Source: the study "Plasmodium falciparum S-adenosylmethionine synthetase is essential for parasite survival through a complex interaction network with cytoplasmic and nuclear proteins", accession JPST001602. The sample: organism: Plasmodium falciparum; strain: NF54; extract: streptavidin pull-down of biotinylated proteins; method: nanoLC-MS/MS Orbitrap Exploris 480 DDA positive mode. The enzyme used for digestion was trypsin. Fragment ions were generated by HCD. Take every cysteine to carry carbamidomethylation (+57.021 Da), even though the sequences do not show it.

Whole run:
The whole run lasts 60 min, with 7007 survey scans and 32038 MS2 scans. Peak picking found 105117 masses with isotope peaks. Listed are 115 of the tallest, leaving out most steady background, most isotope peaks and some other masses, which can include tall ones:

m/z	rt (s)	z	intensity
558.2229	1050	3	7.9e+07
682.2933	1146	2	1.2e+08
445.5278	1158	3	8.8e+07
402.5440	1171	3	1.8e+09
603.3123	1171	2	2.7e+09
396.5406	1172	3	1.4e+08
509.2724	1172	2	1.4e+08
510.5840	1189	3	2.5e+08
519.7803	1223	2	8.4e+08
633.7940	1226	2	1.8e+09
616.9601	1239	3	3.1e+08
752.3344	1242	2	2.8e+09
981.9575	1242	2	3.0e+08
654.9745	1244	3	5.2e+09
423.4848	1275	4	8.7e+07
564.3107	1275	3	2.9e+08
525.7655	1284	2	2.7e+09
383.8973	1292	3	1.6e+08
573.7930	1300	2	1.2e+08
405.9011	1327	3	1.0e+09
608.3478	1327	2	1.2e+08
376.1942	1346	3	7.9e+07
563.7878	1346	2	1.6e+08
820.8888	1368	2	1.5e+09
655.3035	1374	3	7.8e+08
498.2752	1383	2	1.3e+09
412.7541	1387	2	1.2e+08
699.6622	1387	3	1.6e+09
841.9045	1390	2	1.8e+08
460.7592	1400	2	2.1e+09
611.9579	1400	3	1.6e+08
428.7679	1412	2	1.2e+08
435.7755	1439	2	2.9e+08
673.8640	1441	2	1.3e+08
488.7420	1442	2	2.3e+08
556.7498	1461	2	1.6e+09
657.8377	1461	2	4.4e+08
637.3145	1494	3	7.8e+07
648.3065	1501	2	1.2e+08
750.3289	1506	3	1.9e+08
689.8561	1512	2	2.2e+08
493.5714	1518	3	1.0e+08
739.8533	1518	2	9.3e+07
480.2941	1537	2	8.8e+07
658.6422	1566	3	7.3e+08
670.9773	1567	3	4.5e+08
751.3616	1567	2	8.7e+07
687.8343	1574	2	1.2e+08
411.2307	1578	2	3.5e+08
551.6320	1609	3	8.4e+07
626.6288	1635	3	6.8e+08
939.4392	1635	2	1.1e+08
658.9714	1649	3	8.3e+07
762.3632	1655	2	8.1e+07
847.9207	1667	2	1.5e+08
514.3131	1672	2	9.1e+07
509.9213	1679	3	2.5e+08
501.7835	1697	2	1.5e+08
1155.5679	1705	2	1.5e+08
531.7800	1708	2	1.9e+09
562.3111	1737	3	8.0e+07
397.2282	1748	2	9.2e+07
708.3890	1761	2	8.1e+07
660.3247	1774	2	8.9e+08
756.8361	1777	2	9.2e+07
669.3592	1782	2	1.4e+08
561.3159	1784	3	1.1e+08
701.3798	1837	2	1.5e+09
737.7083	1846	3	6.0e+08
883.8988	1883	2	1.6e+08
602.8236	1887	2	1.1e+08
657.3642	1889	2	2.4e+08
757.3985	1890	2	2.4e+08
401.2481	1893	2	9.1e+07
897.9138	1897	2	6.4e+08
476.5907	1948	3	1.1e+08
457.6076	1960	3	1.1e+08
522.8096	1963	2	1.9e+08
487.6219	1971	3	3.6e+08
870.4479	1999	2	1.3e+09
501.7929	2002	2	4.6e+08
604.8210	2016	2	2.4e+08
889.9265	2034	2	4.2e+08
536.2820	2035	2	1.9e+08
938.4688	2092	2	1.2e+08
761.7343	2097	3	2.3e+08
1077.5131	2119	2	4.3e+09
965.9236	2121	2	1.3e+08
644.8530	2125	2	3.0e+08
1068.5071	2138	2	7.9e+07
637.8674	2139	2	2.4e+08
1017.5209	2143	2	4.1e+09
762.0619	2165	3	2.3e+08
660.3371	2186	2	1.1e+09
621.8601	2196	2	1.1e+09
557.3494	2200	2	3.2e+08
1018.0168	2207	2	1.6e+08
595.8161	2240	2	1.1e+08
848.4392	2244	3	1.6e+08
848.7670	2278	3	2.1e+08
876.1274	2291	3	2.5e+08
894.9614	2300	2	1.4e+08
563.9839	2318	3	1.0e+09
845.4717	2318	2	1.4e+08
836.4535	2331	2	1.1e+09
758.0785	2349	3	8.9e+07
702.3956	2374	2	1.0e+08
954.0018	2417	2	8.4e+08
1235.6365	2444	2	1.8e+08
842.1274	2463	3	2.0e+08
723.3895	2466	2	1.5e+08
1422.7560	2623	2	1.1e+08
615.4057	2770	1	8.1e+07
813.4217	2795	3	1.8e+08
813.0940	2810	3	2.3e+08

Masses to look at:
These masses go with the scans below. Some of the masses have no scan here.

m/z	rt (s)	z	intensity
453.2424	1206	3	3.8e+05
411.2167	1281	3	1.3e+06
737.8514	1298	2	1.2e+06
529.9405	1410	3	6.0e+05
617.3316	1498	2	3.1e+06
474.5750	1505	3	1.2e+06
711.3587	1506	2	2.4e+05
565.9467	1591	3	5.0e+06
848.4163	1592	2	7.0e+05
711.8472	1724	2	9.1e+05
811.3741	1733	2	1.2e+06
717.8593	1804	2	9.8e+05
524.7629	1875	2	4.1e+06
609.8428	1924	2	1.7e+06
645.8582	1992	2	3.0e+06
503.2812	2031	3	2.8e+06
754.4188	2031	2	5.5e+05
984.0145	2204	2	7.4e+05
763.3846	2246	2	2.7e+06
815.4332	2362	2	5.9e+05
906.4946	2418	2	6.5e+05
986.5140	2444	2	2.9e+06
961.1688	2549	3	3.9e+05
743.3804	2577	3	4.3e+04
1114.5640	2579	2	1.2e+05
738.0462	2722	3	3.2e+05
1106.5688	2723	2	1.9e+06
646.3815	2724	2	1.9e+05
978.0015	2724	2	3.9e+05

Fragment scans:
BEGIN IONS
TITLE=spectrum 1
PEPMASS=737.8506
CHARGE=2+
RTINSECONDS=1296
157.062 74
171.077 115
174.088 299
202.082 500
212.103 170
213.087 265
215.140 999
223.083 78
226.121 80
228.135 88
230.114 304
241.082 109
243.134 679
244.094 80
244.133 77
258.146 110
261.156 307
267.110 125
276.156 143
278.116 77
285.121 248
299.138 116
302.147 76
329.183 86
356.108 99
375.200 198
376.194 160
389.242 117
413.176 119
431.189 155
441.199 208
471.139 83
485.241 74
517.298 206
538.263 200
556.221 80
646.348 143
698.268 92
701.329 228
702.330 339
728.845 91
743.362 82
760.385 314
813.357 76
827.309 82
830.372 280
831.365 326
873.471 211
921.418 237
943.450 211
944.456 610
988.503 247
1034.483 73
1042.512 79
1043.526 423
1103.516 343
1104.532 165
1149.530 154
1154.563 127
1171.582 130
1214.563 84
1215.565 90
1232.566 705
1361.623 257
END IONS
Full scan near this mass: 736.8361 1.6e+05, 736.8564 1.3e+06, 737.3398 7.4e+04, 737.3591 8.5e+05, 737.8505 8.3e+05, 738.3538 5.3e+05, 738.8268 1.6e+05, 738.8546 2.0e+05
Interpretation: IEEDDLNEQIEK (confidence 0.99)
Ion assignments:
- 215.140: a2
- 243.134: b2
- 258.146: y2-H2O
- 276.156: y2
- 389.242: y3
- 517.298: y4
- 646.348: y5
- 728.845: p-H2O++
- 743.362: y6-NH3
- 760.385: y6
- 873.471: y7
- 988.503: y8
- 1103.516: y9
- 1214.563: y10-H2O
- 1215.565: y10-H2O M+1
- 1232.566: y10
- 1361.623: y11

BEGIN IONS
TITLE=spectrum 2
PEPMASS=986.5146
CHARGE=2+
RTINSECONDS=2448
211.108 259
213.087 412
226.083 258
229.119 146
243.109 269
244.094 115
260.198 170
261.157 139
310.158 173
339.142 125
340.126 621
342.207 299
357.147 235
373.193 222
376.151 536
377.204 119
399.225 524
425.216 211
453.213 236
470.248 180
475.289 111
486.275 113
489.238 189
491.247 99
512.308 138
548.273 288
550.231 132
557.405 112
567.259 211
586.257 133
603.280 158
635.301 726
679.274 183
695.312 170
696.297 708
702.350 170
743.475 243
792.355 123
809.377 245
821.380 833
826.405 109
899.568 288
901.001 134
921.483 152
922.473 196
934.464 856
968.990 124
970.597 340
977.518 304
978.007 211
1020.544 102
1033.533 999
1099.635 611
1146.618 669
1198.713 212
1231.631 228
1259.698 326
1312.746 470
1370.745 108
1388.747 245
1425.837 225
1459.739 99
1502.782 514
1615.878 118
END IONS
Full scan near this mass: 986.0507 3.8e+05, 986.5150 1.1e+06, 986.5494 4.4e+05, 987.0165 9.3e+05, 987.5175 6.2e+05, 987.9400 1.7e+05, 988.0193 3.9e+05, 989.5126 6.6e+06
Interpretation: QNNLNELIVLWSGNTEK (confidence 0.99)
Ion assignments:
- 226.083: b2-NH3
- 243.109: b2
- 244.094: internal NE
- 339.142: b3-H2O
- 340.126: b3-NH3
- 377.204: y3
- 453.213: b4-NH3
- 486.275: internal VLWS
- 491.247: y4
- 548.273: y5
- 567.259: b5-NH3
- 635.301: y6
- 695.312: b6-H2O
- 696.297: b6-NH3
- 809.377: b7-NH3
- 821.380: y7
- 826.405: b7
- 921.483: b8-H2O
- 922.473: y16++
- 934.464: y8
- 978.007: p-NH3++
- 1020.544: b9-H2O
- 1033.533: y9
- 1146.618: y10
- 1259.698: y11
- 1370.745: y12-H2O
- 1388.747: y12
- 1502.782: y13
- 1615.878: y14
Another precursor seems to contribute: VAPDYLNVEAGVGEALILK/2 at m/z 986.05, with y2 260.198, y5 557.405, y10 970.597, y11 1099.635, y12 1198.713, y13 1312.746, y14 1425.837

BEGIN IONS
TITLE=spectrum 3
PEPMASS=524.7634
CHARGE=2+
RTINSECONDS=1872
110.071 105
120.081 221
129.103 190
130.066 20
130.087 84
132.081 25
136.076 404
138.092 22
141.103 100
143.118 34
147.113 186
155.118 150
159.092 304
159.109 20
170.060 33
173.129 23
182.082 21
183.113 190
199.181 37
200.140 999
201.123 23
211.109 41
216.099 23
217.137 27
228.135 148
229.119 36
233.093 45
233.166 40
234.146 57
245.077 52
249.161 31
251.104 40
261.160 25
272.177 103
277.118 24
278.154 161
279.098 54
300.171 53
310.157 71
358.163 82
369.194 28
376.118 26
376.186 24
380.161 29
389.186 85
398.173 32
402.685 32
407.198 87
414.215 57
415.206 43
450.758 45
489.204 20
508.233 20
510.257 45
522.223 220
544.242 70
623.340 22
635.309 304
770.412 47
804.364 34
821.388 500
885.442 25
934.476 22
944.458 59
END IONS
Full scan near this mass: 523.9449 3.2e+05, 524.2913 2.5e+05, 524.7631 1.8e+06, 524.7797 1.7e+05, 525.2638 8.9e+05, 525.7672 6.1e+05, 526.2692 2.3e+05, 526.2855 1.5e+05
Interpretation: NLWIDEMK (confidence 0.99)
Ion assignments:
- 129.103: y1-H2O
- 130.087: y1-NH3
- 147.113: y1
- 159.092: imm. W
- 200.140: a2
- 201.123: internal ID-CO
- 211.109: b2-NH3
- 228.135: b2
- 229.119: internal ID
- 245.077: internal DE
- 272.177: internal LW-CO
- 278.154: y2
- 300.171: internal LW
- 358.163: internal IDE
- 376.118: internal DEM
- 389.186: y3-H2O
- 402.685: y6-NH3++
- 407.198: y3
- 414.215: b3
- 489.204: internal IDEM
- 522.223: y4
- 544.242: internal WIDE
- 635.309: y5
- 804.364: y6-NH3
- 821.388: y6
- 934.476: y7

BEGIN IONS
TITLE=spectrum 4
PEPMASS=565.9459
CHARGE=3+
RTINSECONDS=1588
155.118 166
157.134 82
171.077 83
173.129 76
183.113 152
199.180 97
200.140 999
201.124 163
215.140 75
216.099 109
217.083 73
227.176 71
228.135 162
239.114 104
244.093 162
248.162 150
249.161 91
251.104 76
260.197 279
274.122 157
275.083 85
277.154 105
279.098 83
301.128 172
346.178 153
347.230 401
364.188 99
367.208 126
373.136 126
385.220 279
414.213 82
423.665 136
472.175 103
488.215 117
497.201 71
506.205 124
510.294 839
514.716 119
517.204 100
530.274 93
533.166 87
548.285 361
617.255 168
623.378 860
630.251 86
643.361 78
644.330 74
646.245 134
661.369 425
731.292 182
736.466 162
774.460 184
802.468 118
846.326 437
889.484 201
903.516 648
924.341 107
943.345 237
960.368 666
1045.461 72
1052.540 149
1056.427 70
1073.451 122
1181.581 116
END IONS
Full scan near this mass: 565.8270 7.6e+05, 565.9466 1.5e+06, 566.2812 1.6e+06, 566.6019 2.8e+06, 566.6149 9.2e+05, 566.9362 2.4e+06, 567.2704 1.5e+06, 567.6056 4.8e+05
Interpretation: TDRDENDNIIYSLK (confidence 0.99)
Ion assignments:
- 217.083: b2
- 260.197: y2
- 346.178: internal IYS-H2O
- 347.230: y3
- 364.188: internal IYS
- 423.665: b7++
- 472.175: b8-NH3++
- 488.215: b4
- 510.294: y4
- 617.255: b5
- 623.378: y5
- 731.292: b6
- 736.466: y6
- 846.326: b7
- 943.345: b8-NH3
- 960.368: b8
- 1045.461: a9
- 1056.427: b9-NH3
- 1073.451: b9
Another precursor seems to contribute: LCNEEYDILYHTK/3 at m/z 566.60, with y2 248.162, b2 274.122, y3 385.220, y4 548.285, y5 661.369, y7 889.484, b7 924.341, y8 1052.540, y9 1181.581

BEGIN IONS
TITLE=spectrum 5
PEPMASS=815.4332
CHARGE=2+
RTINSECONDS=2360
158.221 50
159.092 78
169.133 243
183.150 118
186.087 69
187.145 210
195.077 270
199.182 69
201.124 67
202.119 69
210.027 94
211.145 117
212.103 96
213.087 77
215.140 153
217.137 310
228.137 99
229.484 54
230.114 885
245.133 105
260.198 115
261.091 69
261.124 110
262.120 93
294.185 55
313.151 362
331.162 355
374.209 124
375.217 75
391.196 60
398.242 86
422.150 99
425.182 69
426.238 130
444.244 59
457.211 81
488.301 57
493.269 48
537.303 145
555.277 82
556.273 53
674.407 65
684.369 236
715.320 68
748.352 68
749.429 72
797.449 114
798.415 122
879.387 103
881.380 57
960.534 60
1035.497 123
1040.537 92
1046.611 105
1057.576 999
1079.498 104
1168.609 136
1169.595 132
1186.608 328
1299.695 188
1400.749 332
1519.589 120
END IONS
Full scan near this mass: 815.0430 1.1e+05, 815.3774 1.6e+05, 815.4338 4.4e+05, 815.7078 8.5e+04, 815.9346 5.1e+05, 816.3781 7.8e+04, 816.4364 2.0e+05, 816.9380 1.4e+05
Interpretation: TQTIEPYLFNYLK (confidence 0.99)
Ion assignments:
- 187.145: internal TI-CO
- 202.119: a2
- 212.103: b2-H2O
- 213.087: b2-NH3
- 215.140: internal TI
- 230.114: b2
- 260.198: y2
- 261.124: internal PY
- 262.120: internal FN
- 313.151: b3-H2O
- 331.162: b3
- 374.209: internal PYL
- 391.196: internal NYL
- 425.182: internal FNY
- 426.238: b4-H2O
- 444.244: b4
- 537.303: y4
- 555.277: b5-H2O
- 684.369: y5
- 797.449: y6
- 960.534: y7
- 1040.537: y8-NH3
- 1057.576: y8
- 1168.609: y9-H2O
- 1169.595: y9-NH3
- 1186.608: y9
- 1299.695: y10
- 1400.749: y11

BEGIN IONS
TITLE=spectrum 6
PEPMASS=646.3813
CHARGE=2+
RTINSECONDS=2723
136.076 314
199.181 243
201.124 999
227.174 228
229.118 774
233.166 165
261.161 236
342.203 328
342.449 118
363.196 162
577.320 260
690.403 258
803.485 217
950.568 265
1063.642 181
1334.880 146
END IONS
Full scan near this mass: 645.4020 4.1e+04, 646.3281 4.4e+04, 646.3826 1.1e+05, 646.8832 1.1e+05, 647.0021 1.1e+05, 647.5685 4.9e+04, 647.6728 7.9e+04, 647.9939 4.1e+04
Interpretation: DILFIILTTDK (confidence 0.99)
Ion assignments:
- 199.181: internal IL-CO
- 201.124: a2
- 227.174: internal IL
- 229.118: b2
- 233.166: internal LF-CO
- 261.161: internal LF
- 342.203: b3
- 577.320: y5
- 690.403: y6
- 803.485: y7
- 950.568: y8
- 1063.642: y9

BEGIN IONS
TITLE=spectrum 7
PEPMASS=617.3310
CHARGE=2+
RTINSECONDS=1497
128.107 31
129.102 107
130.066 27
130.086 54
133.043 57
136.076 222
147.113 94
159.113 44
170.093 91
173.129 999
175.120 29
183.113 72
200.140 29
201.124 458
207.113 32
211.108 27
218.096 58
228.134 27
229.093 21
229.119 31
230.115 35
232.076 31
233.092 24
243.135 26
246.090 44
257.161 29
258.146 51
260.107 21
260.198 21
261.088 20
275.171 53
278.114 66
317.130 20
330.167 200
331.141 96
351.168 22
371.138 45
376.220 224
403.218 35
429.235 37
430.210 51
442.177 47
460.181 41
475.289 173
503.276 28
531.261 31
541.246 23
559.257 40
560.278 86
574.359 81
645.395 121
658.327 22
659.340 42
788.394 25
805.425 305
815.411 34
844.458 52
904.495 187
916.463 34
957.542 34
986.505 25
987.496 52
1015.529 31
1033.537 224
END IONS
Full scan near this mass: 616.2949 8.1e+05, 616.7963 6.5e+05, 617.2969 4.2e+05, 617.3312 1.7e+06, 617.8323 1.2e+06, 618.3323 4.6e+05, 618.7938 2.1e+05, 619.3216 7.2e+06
Interpretation: SIEVCAVVTQK (confidence 0.99)
Ion assignments:
- 129.102: y1-H2O
- 130.086: y1-NH3
- 133.043: imm. C(cam)
- 147.113: y1
- 173.129: a2
- 183.113: b2-H2O
- 201.124: b2
- 211.108: internal EV-H2O
- 229.119: internal EV
- 230.115: internal TQ
- 232.076: internal CA
- 243.135: internal IE
- 257.161: y2-H2O
- 258.146: y2-NH3
- 260.107: internal VC
- 275.171: y2
- 330.167: b3
- 376.220: y3
- 403.218: y7++
- 429.235: b4
- 430.210: internal VCAV
- 475.289: y4
- 574.359: y5
- 645.395: y6
- 788.394: y7-NH3
- 805.425: y7
- 904.495: y8
- 1015.529: y9-H2O
- 1033.537: y9

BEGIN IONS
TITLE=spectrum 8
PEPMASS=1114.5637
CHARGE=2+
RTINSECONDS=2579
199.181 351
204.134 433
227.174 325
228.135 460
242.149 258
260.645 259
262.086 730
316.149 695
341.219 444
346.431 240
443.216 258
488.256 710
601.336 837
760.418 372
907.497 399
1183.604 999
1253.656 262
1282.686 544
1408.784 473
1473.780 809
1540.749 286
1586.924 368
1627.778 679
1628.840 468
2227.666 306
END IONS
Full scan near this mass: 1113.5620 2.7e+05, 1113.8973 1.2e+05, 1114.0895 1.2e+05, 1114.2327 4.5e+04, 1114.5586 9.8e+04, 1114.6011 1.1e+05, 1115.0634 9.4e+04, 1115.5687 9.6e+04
Interpretation: LLNM[+15.9949]LSEEVFEFGNETLVK (confidence 0.99)
Ion assignments:
- 199.181: a2
- 227.174: b2
- 228.135: internal LN
- 262.086: internal NM[+15.9949]
- 341.219: b3
- 488.256: b4
- 601.336: b5
- 760.418: y7
- 907.497: y8
- 1183.604: y10
- 1282.686: y11
- 1540.749: y13
- 1627.778: y14

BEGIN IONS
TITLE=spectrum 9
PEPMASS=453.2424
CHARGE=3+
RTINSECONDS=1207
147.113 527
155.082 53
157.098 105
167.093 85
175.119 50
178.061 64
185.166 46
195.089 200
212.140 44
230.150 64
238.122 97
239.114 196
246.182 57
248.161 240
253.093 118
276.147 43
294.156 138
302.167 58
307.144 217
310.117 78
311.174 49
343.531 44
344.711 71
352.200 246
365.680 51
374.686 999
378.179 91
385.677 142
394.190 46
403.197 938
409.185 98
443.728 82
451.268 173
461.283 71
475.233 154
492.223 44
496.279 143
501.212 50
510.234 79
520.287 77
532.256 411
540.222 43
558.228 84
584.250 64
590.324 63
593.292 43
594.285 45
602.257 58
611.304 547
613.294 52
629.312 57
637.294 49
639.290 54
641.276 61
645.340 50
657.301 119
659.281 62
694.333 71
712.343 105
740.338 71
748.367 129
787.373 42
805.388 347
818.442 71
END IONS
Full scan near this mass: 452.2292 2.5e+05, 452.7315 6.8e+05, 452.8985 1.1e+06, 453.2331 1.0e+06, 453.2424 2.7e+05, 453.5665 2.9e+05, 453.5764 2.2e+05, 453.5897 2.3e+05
Interpretation: QNSPIDLEASKR (confidence 0.90)
Ion assignments:
- 175.119: y1
- 343.531: y9+++
- 409.185: b4-H2O
- 461.283: y4
- 590.324: y5
- 637.294: b6-H2O
- 818.442: y7
Another precursor seems to contribute: THIVCTLGPACK/3 at m/z 452.90, with y1 147.113, b2 239.114, y2 307.144, b3 352.200, y3 378.179, b4 451.268, y4 475.233, y5 532.256, y6 645.340, b6 712.343

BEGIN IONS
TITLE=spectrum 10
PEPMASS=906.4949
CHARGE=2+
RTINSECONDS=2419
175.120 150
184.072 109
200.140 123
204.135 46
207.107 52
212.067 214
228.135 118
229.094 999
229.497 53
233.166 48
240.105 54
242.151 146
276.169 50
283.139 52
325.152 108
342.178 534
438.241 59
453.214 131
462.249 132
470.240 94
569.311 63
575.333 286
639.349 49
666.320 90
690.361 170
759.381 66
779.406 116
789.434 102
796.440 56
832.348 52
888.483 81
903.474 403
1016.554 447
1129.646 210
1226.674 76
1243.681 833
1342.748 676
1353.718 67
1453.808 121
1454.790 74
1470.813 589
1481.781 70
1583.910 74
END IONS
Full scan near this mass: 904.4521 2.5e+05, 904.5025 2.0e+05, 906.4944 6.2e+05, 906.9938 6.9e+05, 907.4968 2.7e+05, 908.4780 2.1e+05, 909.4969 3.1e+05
Interpretation: NNIQVNLINVDIWTR (confidence 0.99)
Ion assignments:
- 175.120: y1
- 200.140: internal NI-CO
- 212.067: b2-NH3
- 228.135: internal NI
- 229.094: b2
- 242.151: internal IQ
- 276.169: y2
- 325.152: b3-NH3
- 342.178: b3
- 453.214: b4-NH3
- 462.249: y3
- 470.240: b4
- 569.311: b5
- 575.333: y4
- 666.320: b6-NH3
- 690.361: y5
- 779.406: b7-NH3
- 789.434: y6
- 796.440: b7
- 903.474: y7
- 1016.554: y8
- 1129.646: y9
- 1226.674: y10-NH3
- 1243.681: y10
- 1342.748: y11
- 1453.808: y12-NH3
- 1470.813: y12
- 1583.910: y13

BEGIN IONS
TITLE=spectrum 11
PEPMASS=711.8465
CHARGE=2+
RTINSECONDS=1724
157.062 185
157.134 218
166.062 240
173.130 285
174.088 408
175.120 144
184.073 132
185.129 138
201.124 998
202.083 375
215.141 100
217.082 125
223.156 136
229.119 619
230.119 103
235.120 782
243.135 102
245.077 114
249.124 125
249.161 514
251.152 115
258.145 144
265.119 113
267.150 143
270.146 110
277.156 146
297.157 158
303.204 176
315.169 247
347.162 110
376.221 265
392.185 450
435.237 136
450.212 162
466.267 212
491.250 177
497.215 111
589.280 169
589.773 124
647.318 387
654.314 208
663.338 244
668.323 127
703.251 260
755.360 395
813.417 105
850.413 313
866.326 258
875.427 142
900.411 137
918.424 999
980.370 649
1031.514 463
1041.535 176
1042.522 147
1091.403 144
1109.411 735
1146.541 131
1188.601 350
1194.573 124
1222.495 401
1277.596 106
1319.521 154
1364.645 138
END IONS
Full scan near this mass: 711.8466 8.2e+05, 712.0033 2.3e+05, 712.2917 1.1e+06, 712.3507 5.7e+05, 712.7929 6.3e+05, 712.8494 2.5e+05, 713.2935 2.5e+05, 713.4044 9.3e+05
Interpretation: DLYIYTYDTQK (confidence 0.99)
Ion assignments:
- 201.124: a2
- 229.119: b2
- 258.145: y2-NH3
- 376.221: y3
- 392.185: b3
- 491.250: y4
- 589.280: y9-NH3++
- 654.314: y5
- 668.323: b5
- 755.360: y6
- 900.411: y7-H2O
- 918.424: y7
- 1031.514: y8
- 1194.573: y9

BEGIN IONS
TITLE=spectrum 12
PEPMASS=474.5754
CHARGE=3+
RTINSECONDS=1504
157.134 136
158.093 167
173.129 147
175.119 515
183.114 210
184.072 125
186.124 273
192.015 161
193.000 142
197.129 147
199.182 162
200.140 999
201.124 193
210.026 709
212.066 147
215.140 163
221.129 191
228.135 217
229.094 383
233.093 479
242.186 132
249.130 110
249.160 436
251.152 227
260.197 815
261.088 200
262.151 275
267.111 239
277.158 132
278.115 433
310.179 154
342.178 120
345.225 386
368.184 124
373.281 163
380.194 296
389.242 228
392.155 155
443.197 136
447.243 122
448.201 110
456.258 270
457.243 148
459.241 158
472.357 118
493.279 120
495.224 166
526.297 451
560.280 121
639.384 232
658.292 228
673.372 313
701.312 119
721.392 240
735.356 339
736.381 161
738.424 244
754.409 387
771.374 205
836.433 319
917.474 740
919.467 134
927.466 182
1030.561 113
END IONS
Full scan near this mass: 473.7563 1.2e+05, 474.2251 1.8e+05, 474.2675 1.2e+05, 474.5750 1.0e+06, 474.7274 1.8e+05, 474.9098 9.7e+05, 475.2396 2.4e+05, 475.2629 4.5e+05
Interpretation: YNNIYDLHEIK (confidence 0.99)
Ion assignments:
- 242.186: y2-H2O
- 260.197: y2
- 261.088: b2-NH3
- 278.115: b2
- 342.178: internal NNI
- 380.194: internal LHE
- 389.242: y3
- 392.155: b3
- 459.241: y7++
- 493.279: internal LHEI
- 495.224: internal DLHE
- 526.297: y4
- 639.384: y5
- 754.409: y6
- 917.474: y7
- 1030.561: y8

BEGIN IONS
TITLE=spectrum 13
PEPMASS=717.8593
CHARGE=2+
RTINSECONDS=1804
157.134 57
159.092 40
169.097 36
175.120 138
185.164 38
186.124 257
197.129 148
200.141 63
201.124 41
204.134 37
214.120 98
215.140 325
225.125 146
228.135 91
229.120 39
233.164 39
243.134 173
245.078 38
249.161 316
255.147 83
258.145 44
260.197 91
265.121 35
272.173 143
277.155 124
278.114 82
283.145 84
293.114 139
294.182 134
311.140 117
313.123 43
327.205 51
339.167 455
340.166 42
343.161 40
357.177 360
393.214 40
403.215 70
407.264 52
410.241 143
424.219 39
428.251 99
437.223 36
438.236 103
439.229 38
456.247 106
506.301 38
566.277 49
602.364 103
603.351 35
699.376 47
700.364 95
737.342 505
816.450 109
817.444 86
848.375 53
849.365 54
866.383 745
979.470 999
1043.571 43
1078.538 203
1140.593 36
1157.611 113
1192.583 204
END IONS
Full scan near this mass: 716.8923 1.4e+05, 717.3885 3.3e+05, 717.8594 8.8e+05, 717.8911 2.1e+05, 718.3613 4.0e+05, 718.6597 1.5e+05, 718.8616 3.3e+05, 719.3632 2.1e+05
Interpretation: ELNVIEGNYMPR (confidence 0.99)
Ion assignments:
- 175.120: y1
- 186.124: internal NV-CO
- 200.141: internal LN-CO
- 214.120: internal NV
- 215.140: a2
- 225.125: b2-H2O
- 228.135: internal LN
- 243.134: b2
- 255.147: y2-NH3
- 272.173: y2
- 278.114: internal NY
- 327.205: internal LNV
- 339.167: b3-H2O
- 357.177: b3
- 403.215: y3
- 428.251: a4
- 438.236: b4-H2O
- 456.247: b4
- 566.277: y4
- 737.342: y6
- 848.375: y7-H2O
- 849.365: y7-NH3
- 866.383: y7
- 979.470: y8
- 1078.538: y9
- 1192.583: y10

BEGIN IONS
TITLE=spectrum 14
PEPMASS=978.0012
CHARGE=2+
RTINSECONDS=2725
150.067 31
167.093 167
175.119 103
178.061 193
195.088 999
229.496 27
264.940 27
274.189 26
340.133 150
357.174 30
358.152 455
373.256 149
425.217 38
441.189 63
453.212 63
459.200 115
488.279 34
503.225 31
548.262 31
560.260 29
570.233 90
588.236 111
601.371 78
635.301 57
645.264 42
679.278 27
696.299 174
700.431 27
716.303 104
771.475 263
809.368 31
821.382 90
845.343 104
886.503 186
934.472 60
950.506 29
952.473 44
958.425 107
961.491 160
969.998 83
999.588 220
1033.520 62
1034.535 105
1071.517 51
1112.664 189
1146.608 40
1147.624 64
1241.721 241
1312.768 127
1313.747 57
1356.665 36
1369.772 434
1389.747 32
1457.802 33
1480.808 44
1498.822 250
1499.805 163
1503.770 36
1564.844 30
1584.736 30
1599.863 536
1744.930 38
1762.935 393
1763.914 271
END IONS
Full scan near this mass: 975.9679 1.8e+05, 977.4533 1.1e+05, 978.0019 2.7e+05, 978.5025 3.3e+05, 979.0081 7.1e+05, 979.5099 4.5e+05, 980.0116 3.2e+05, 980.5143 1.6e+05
Against scan 2, the neutral mass is about 17.03 Da lighter. The peaks in common include that scan's y5, y6, y7, y8, y9 and y10. Shifted by that mass: that scan's b7 to 809.368.
Interpretation: [-17.0265]-QNNLNELIVLWSGNTEK (confidence 0.90)
Ion assignments:
- 425.217: a4
- 453.212: b4
- 548.262: y5
- 635.301: y6
- 679.278: b6-NH3
- 696.299: b6
- 809.368: b7
- 821.382: y7
- 934.472: y8
- 1033.520: y9
- 1146.608: y10

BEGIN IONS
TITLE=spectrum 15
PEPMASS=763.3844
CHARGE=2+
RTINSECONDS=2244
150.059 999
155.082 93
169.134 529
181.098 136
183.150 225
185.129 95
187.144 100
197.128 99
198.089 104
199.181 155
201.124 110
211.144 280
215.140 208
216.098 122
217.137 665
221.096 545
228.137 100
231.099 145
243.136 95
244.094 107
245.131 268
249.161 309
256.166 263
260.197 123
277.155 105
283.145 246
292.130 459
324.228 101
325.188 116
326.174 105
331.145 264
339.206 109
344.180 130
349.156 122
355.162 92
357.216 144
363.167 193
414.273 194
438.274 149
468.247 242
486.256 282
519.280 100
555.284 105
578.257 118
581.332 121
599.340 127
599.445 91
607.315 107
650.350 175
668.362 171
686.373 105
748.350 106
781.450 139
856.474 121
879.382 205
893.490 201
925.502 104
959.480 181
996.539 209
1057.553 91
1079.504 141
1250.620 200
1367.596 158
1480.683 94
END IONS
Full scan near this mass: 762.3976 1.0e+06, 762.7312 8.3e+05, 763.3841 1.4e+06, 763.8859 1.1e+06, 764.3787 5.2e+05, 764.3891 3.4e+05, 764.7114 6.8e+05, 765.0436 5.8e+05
Interpretation: AALTELSLGSAYQAM (confidence 0.99)
Ion assignments:
- 150.059: y1
- 198.089: internal GSA-H2O
- 216.098: internal GSA
- 221.096: y2
- 256.166: b3
- 326.174: internal LTE-H2O
- 331.145: y3-H2O
- 339.206: b4-H2O
- 344.180: internal LTE
- 349.156: y3
- 357.216: b4
- 363.167: internal AYQ
- 468.247: b5-H2O
- 486.256: b5
- 581.332: b6-H2O
- 599.340: b6
- 668.362: b7-H2O
- 686.373: b7
- 781.450: b8-H2O
- 856.474: b9
- 925.502: b10-H2O
- 996.539: b11-H2O

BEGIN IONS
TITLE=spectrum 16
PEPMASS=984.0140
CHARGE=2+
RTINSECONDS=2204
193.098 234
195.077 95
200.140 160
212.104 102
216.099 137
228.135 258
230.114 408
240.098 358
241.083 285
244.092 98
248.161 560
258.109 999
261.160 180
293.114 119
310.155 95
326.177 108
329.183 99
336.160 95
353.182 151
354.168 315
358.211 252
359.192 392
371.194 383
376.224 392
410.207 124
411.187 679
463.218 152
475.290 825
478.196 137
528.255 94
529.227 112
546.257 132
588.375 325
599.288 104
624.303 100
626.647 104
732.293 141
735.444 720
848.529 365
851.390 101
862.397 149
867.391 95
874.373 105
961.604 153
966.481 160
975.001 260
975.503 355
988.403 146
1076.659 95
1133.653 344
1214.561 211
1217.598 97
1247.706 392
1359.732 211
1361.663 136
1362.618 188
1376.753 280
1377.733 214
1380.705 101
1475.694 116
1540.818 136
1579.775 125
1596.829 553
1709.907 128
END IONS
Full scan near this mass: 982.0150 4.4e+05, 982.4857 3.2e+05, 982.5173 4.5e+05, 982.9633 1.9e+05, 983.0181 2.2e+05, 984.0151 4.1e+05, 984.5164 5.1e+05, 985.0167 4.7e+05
Interpretation: QEIGYENGDIIFIVQTK (confidence 0.99)
Ion assignments:
- 200.140: internal VQ-CO
- 216.099: internal EN-CO
- 228.135: internal VQ
- 230.114: a2
- 240.098: b2-H2O
- 241.083: b2-NH3
- 244.092: internal EN
- 248.161: y2
- 258.109: b2
- 261.160: internal IF
- 293.114: internal YE
- 329.183: internal VQT
- 353.182: b3-H2O
- 354.168: b3-NH3
- 358.211: y3-H2O
- 359.192: y3-NH3
- 371.194: b3
- 376.224: y3
- 410.207: b4-H2O
- 411.187: b4-NH3
- 463.218: internal EIGY
- 475.290: y4
- 588.375: y5
- 735.444: y6
- 848.529: y7
- 874.373: b8-NH3
- 961.604: y8
- 975.001: p-H2O++
- 975.503: p-NH3++
- 988.403: b9-H2O
- 1133.653: y10
- 1214.561: b11-H2O
- 1247.706: y11
- 1359.732: y12-NH3
- 1362.618: b12-NH3
- 1376.753: y12
- 1475.694: b13-NH3
- 1596.829: y14
- 1709.907: y15

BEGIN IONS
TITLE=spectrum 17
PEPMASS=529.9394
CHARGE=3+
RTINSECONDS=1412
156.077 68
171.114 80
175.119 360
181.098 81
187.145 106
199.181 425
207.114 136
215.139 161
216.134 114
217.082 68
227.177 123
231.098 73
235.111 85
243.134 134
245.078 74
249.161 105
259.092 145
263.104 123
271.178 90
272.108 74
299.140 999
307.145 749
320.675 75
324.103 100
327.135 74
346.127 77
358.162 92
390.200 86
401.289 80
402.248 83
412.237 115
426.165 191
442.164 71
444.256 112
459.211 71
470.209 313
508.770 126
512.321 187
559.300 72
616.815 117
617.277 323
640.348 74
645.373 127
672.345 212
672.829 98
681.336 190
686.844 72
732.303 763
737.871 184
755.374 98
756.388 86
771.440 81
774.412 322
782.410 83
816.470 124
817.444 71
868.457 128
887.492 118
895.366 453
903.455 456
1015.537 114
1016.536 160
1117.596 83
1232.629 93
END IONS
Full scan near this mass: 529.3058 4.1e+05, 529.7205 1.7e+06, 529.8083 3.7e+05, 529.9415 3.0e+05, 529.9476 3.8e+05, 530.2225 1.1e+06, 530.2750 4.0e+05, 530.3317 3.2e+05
Interpretation: SKEEVFLDHLNEK (confidence 0.90)
Ion assignments:
- 216.134: b2
- 320.675: y5++
- 390.200: y3
- 640.348: y5
- 686.844: y11++
- 755.374: y6
- 868.457: y7
- 1015.537: y8
Another precursor seems to contribute: ILEDTLEEDKNIR/3 at m/z 529.95, with y1 175.119, b2 227.177, y3 402.248, y5 645.373, y6 774.412, y7 903.455, y8 1016.536, y9 1117.596

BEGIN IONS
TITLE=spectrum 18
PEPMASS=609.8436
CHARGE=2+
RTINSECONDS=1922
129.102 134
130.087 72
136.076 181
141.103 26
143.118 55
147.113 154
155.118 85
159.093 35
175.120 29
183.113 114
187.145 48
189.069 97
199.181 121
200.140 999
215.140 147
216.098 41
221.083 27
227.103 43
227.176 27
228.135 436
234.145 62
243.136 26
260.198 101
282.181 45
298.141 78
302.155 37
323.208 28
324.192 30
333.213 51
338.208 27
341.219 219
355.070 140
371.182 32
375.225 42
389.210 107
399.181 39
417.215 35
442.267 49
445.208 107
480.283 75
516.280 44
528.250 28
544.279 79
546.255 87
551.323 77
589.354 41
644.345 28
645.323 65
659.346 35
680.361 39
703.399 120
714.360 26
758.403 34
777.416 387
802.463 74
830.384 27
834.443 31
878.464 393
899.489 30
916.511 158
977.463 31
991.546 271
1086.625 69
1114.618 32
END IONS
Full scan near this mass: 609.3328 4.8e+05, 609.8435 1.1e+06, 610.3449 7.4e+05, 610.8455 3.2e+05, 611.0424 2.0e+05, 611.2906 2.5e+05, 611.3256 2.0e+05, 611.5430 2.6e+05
Interpretation: NLITPEAFVSK (confidence 0.99)
Ion assignments:
- 129.102: y1-H2O
- 130.087: y1-NH3
- 147.113: y1
- 187.145: internal IT-CO
- 199.181: internal LI-CO
- 200.140: a2
- 215.140: internal IT
- 227.103: internal PE
- 227.176: internal LI
- 228.135: b2
- 234.145: y2
- 298.141: internal PEA
- 323.208: b3-H2O
- 324.192: b3-NH3
- 333.213: y3
- 341.219: b3
- 389.210: y7++
- 442.267: b4
- 445.208: internal PEAF
- 480.283: y4
- 544.279: internal PEAFV
- 551.323: y5
- 680.361: y6
- 777.416: y7
- 878.464: y8
- 991.546: y9
- 1086.625: y10-H2O
Another precursor seems to contribute: MGINVNTLDLK/2 at m/z 609.33, with b2 189.069, y2 260.198, b3 302.155, y3 375.225, y5 589.354, y6 703.399, y7 802.463, y8 916.511

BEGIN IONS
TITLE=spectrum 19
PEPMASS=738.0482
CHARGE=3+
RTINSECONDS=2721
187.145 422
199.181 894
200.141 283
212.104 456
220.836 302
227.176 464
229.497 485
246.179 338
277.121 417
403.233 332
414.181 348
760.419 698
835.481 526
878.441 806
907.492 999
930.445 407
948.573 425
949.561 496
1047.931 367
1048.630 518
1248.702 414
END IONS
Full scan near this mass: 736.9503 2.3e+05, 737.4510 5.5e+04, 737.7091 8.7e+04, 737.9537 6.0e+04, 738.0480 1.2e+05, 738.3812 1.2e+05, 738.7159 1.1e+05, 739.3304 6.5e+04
Compared with scan 8, the neutral mass is about 15.99 Da lighter. Shared peaks include that scan's b2, y7 and y8.
Interpretation: LLNMLSEEVFEFGNETLVK (confidence 0.90)
Ion assignments:
- 199.181: a2
- 227.176: b2
- 246.179: y2
- 760.419: y7
- 907.492: y8
- 930.445: b8

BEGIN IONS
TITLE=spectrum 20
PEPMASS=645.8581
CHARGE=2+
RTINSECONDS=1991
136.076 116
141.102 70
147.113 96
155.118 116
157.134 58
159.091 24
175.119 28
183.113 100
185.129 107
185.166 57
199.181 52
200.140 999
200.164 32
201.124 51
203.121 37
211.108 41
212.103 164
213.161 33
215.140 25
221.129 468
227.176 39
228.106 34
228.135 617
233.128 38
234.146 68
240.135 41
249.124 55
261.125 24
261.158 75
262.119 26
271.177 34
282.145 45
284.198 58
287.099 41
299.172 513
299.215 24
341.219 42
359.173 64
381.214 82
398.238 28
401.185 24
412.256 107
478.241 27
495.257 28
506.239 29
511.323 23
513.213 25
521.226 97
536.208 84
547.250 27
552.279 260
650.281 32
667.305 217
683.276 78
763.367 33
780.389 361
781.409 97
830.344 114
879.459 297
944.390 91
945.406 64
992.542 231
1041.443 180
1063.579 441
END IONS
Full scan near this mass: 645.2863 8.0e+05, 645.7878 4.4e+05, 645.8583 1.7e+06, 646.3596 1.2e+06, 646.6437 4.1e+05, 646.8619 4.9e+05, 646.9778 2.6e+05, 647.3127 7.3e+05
Interpretation: NIALVIDGNFSK (confidence 0.99)
Ion assignments:
- 147.113: y1
- 157.134: internal IA-CO
- 185.129: internal IA
- 185.166: internal LV-CO
- 200.140: a2
- 211.108: b2-NH3
- 213.161: internal LV
- 228.135: b2
- 234.146: y2
- 262.119: internal NF
- 271.177: a3
- 282.145: b3-NH3
- 284.198: internal ALV
- 287.099: internal DGN
- 299.172: b3
- 381.214: y3
- 412.256: b4
- 495.257: y4
- 511.323: b5
- 552.279: y5
- 650.281: y6-NH3
- 667.305: y6
- 763.367: y7-NH3
- 780.389: y7
- 879.459: y8
- 992.542: y9
- 1063.579: y10

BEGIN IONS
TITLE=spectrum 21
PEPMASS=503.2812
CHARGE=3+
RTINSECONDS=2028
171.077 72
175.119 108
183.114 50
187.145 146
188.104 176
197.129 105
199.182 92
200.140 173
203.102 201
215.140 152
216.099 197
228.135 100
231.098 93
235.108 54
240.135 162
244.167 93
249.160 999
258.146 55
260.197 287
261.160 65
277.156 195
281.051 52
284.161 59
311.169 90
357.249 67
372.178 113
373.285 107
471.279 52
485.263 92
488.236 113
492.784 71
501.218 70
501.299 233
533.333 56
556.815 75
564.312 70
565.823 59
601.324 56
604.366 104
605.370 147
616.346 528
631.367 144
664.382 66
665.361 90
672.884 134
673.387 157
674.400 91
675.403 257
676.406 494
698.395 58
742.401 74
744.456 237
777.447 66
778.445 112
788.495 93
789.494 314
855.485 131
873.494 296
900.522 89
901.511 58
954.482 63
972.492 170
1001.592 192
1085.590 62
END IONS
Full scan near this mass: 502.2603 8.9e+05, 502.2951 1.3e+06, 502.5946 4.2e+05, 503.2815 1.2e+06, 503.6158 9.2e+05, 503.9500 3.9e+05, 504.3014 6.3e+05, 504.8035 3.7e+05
Interpretation: YLTEKEIEELIK (confidence 0.99)
Ion assignments:
- 187.145: y3++
- 197.129: internal LT-H2O
- 203.102: internal TE-CO
- 215.140: internal LT
- 231.098: internal TE
- 240.135: internal EK-H2O
- 249.160: a2
- 258.146: internal EK
- 260.197: y2
- 277.156: b2
- 372.178: internal EIE
- 373.285: y3
- 485.263: internal IEEL
- 488.236: internal TEKE
- 492.784: y8-NH3++
- 501.218: internal EIEE
- 501.299: y8++
- 556.815: y9-H2O++
- 565.823: y9++
- 616.346: y10++
- 631.367: y5
- 664.382: y11-NH3++
- 672.884: y11++
- 673.387: y11++ M+1
- 744.456: y6
- 855.485: y7-H2O
- 873.494: y7
- 1001.592: y8

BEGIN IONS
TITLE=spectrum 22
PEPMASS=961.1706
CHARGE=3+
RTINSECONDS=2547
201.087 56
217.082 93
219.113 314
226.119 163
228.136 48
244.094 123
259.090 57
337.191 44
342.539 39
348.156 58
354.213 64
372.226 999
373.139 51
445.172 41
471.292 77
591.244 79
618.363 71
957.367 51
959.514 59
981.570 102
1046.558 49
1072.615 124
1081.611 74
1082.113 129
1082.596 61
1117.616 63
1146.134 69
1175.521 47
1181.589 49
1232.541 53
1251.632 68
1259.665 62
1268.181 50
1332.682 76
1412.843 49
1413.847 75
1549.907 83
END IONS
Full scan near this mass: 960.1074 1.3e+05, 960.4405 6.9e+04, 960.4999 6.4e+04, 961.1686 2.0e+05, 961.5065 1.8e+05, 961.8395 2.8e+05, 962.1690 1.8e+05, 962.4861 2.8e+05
Interpretation: FAENEESNALNIHNLILNNLFVPQK (confidence 0.90)
Ion assignments:
- 201.087: internal AE
- 217.082: internal ES
- 219.113: b2
- 226.119: internal PQ
- 228.136: internal LN
- 244.094: internal EN
- 348.156: b3
- 354.213: y3-H2O
- 372.226: y3
- 373.139: internal ENE
- 445.172: b4-NH3
- 471.292: y4
- 591.244: b5
- 618.363: y5
- 1072.615: y9
- 1081.611: y19++
- 1082.113: y19++ M+1
- 1146.134: y20++
- 1412.843: y12
- 1413.847: y12 M+1

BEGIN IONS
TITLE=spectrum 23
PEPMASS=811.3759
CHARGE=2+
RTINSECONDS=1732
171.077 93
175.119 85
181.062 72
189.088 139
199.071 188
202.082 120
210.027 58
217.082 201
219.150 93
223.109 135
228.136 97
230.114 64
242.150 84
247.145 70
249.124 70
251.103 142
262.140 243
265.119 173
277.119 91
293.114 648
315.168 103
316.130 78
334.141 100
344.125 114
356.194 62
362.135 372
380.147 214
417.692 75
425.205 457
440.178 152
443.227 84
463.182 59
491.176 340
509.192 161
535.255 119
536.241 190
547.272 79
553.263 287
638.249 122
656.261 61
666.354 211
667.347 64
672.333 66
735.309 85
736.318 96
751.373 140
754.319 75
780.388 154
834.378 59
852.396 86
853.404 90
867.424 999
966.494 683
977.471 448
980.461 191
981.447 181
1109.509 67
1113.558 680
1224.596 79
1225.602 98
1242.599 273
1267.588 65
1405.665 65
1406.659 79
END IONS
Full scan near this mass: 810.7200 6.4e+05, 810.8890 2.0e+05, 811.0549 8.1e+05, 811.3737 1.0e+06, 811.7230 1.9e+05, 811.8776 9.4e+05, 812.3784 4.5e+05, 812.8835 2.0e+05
Interpretation: ESYEFVSNLQYDK (confidence 0.99)
Ion assignments:
- 189.088: a2
- 199.071: b2-H2O
- 202.082: internal SN
- 217.082: b2
- 219.150: internal FV-CO
- 223.109: internal SY-CO
- 228.136: internal NL
- 242.150: internal LQ
- 247.145: internal FV
- 249.124: internal EF-CO
- 251.103: internal SY
- 262.140: y2
- 265.119: internal YE-CO
- 277.119: internal EF
- 293.114: internal YE
- 315.168: internal SNL
- 356.194: internal NLQ
- 362.135: b3-H2O
- 380.147: b3
- 425.205: y3
- 443.227: internal SNLQ
- 491.176: b4-H2O
- 509.192: b4
- 535.255: y4-H2O
- 536.241: y4-NH3
- 553.263: y4
- 638.249: b5-H2O
- 656.261: b5
- 666.354: y5
- 780.388: y6
- 867.424: y7
- 966.494: y8
- 1113.558: y9
- 1224.596: y10-H2O
- 1225.602: y10-H2O M+1
- 1242.599: y10
- 1405.665: y11
- 1406.659: y11 M+1

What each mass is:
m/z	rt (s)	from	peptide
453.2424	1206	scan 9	QNSPIDLEASKR
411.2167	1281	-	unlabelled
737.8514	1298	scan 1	IEEDDLNEQIEK
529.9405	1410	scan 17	SKEEVFLDHLNEK
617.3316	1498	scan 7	SIEVCAVVTQK
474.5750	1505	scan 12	YNNIYDLHEIK
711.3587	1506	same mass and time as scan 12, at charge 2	YNNIYDLHEIK
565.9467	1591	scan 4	TDRDENDNIIYSLK
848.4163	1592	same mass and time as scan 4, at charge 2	TDRDENDNIIYSLK
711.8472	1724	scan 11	DLYIYTYDTQK
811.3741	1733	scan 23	ESYEFVSNLQYDK
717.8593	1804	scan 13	ELNVIEGNYMPR
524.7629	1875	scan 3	NLWIDEMK
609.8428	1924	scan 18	NLITPEAFVSK
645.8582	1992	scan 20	NIALVIDGNFSK
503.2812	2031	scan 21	YLTEKEIEELIK
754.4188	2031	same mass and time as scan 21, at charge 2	YLTEKEIEELIK
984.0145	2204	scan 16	QEIGYENGDIIFIVQTK
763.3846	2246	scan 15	AALTELSLGSAYQAM
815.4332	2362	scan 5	TQTIEPYLFNYLK
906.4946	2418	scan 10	NNIQVNLINVDIWTR
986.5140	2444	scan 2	QNNLNELIVLWSGNTEK
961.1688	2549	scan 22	FAENEESNALNIHNLILNNLFVPQK
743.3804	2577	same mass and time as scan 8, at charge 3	LLNM[+15.9949]LSEEVFEFGNETLVK
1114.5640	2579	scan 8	LLNM[+15.9949]LSEEVFEFGNETLVK
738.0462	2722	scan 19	LLNMLSEEVFEFGNETLVK
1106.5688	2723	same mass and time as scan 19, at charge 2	LLNMLSEEVFEFGNETLVK
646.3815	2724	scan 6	DILFIILTTDK
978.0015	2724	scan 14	[-17.0265]-QNNLNELIVLWSGNTEK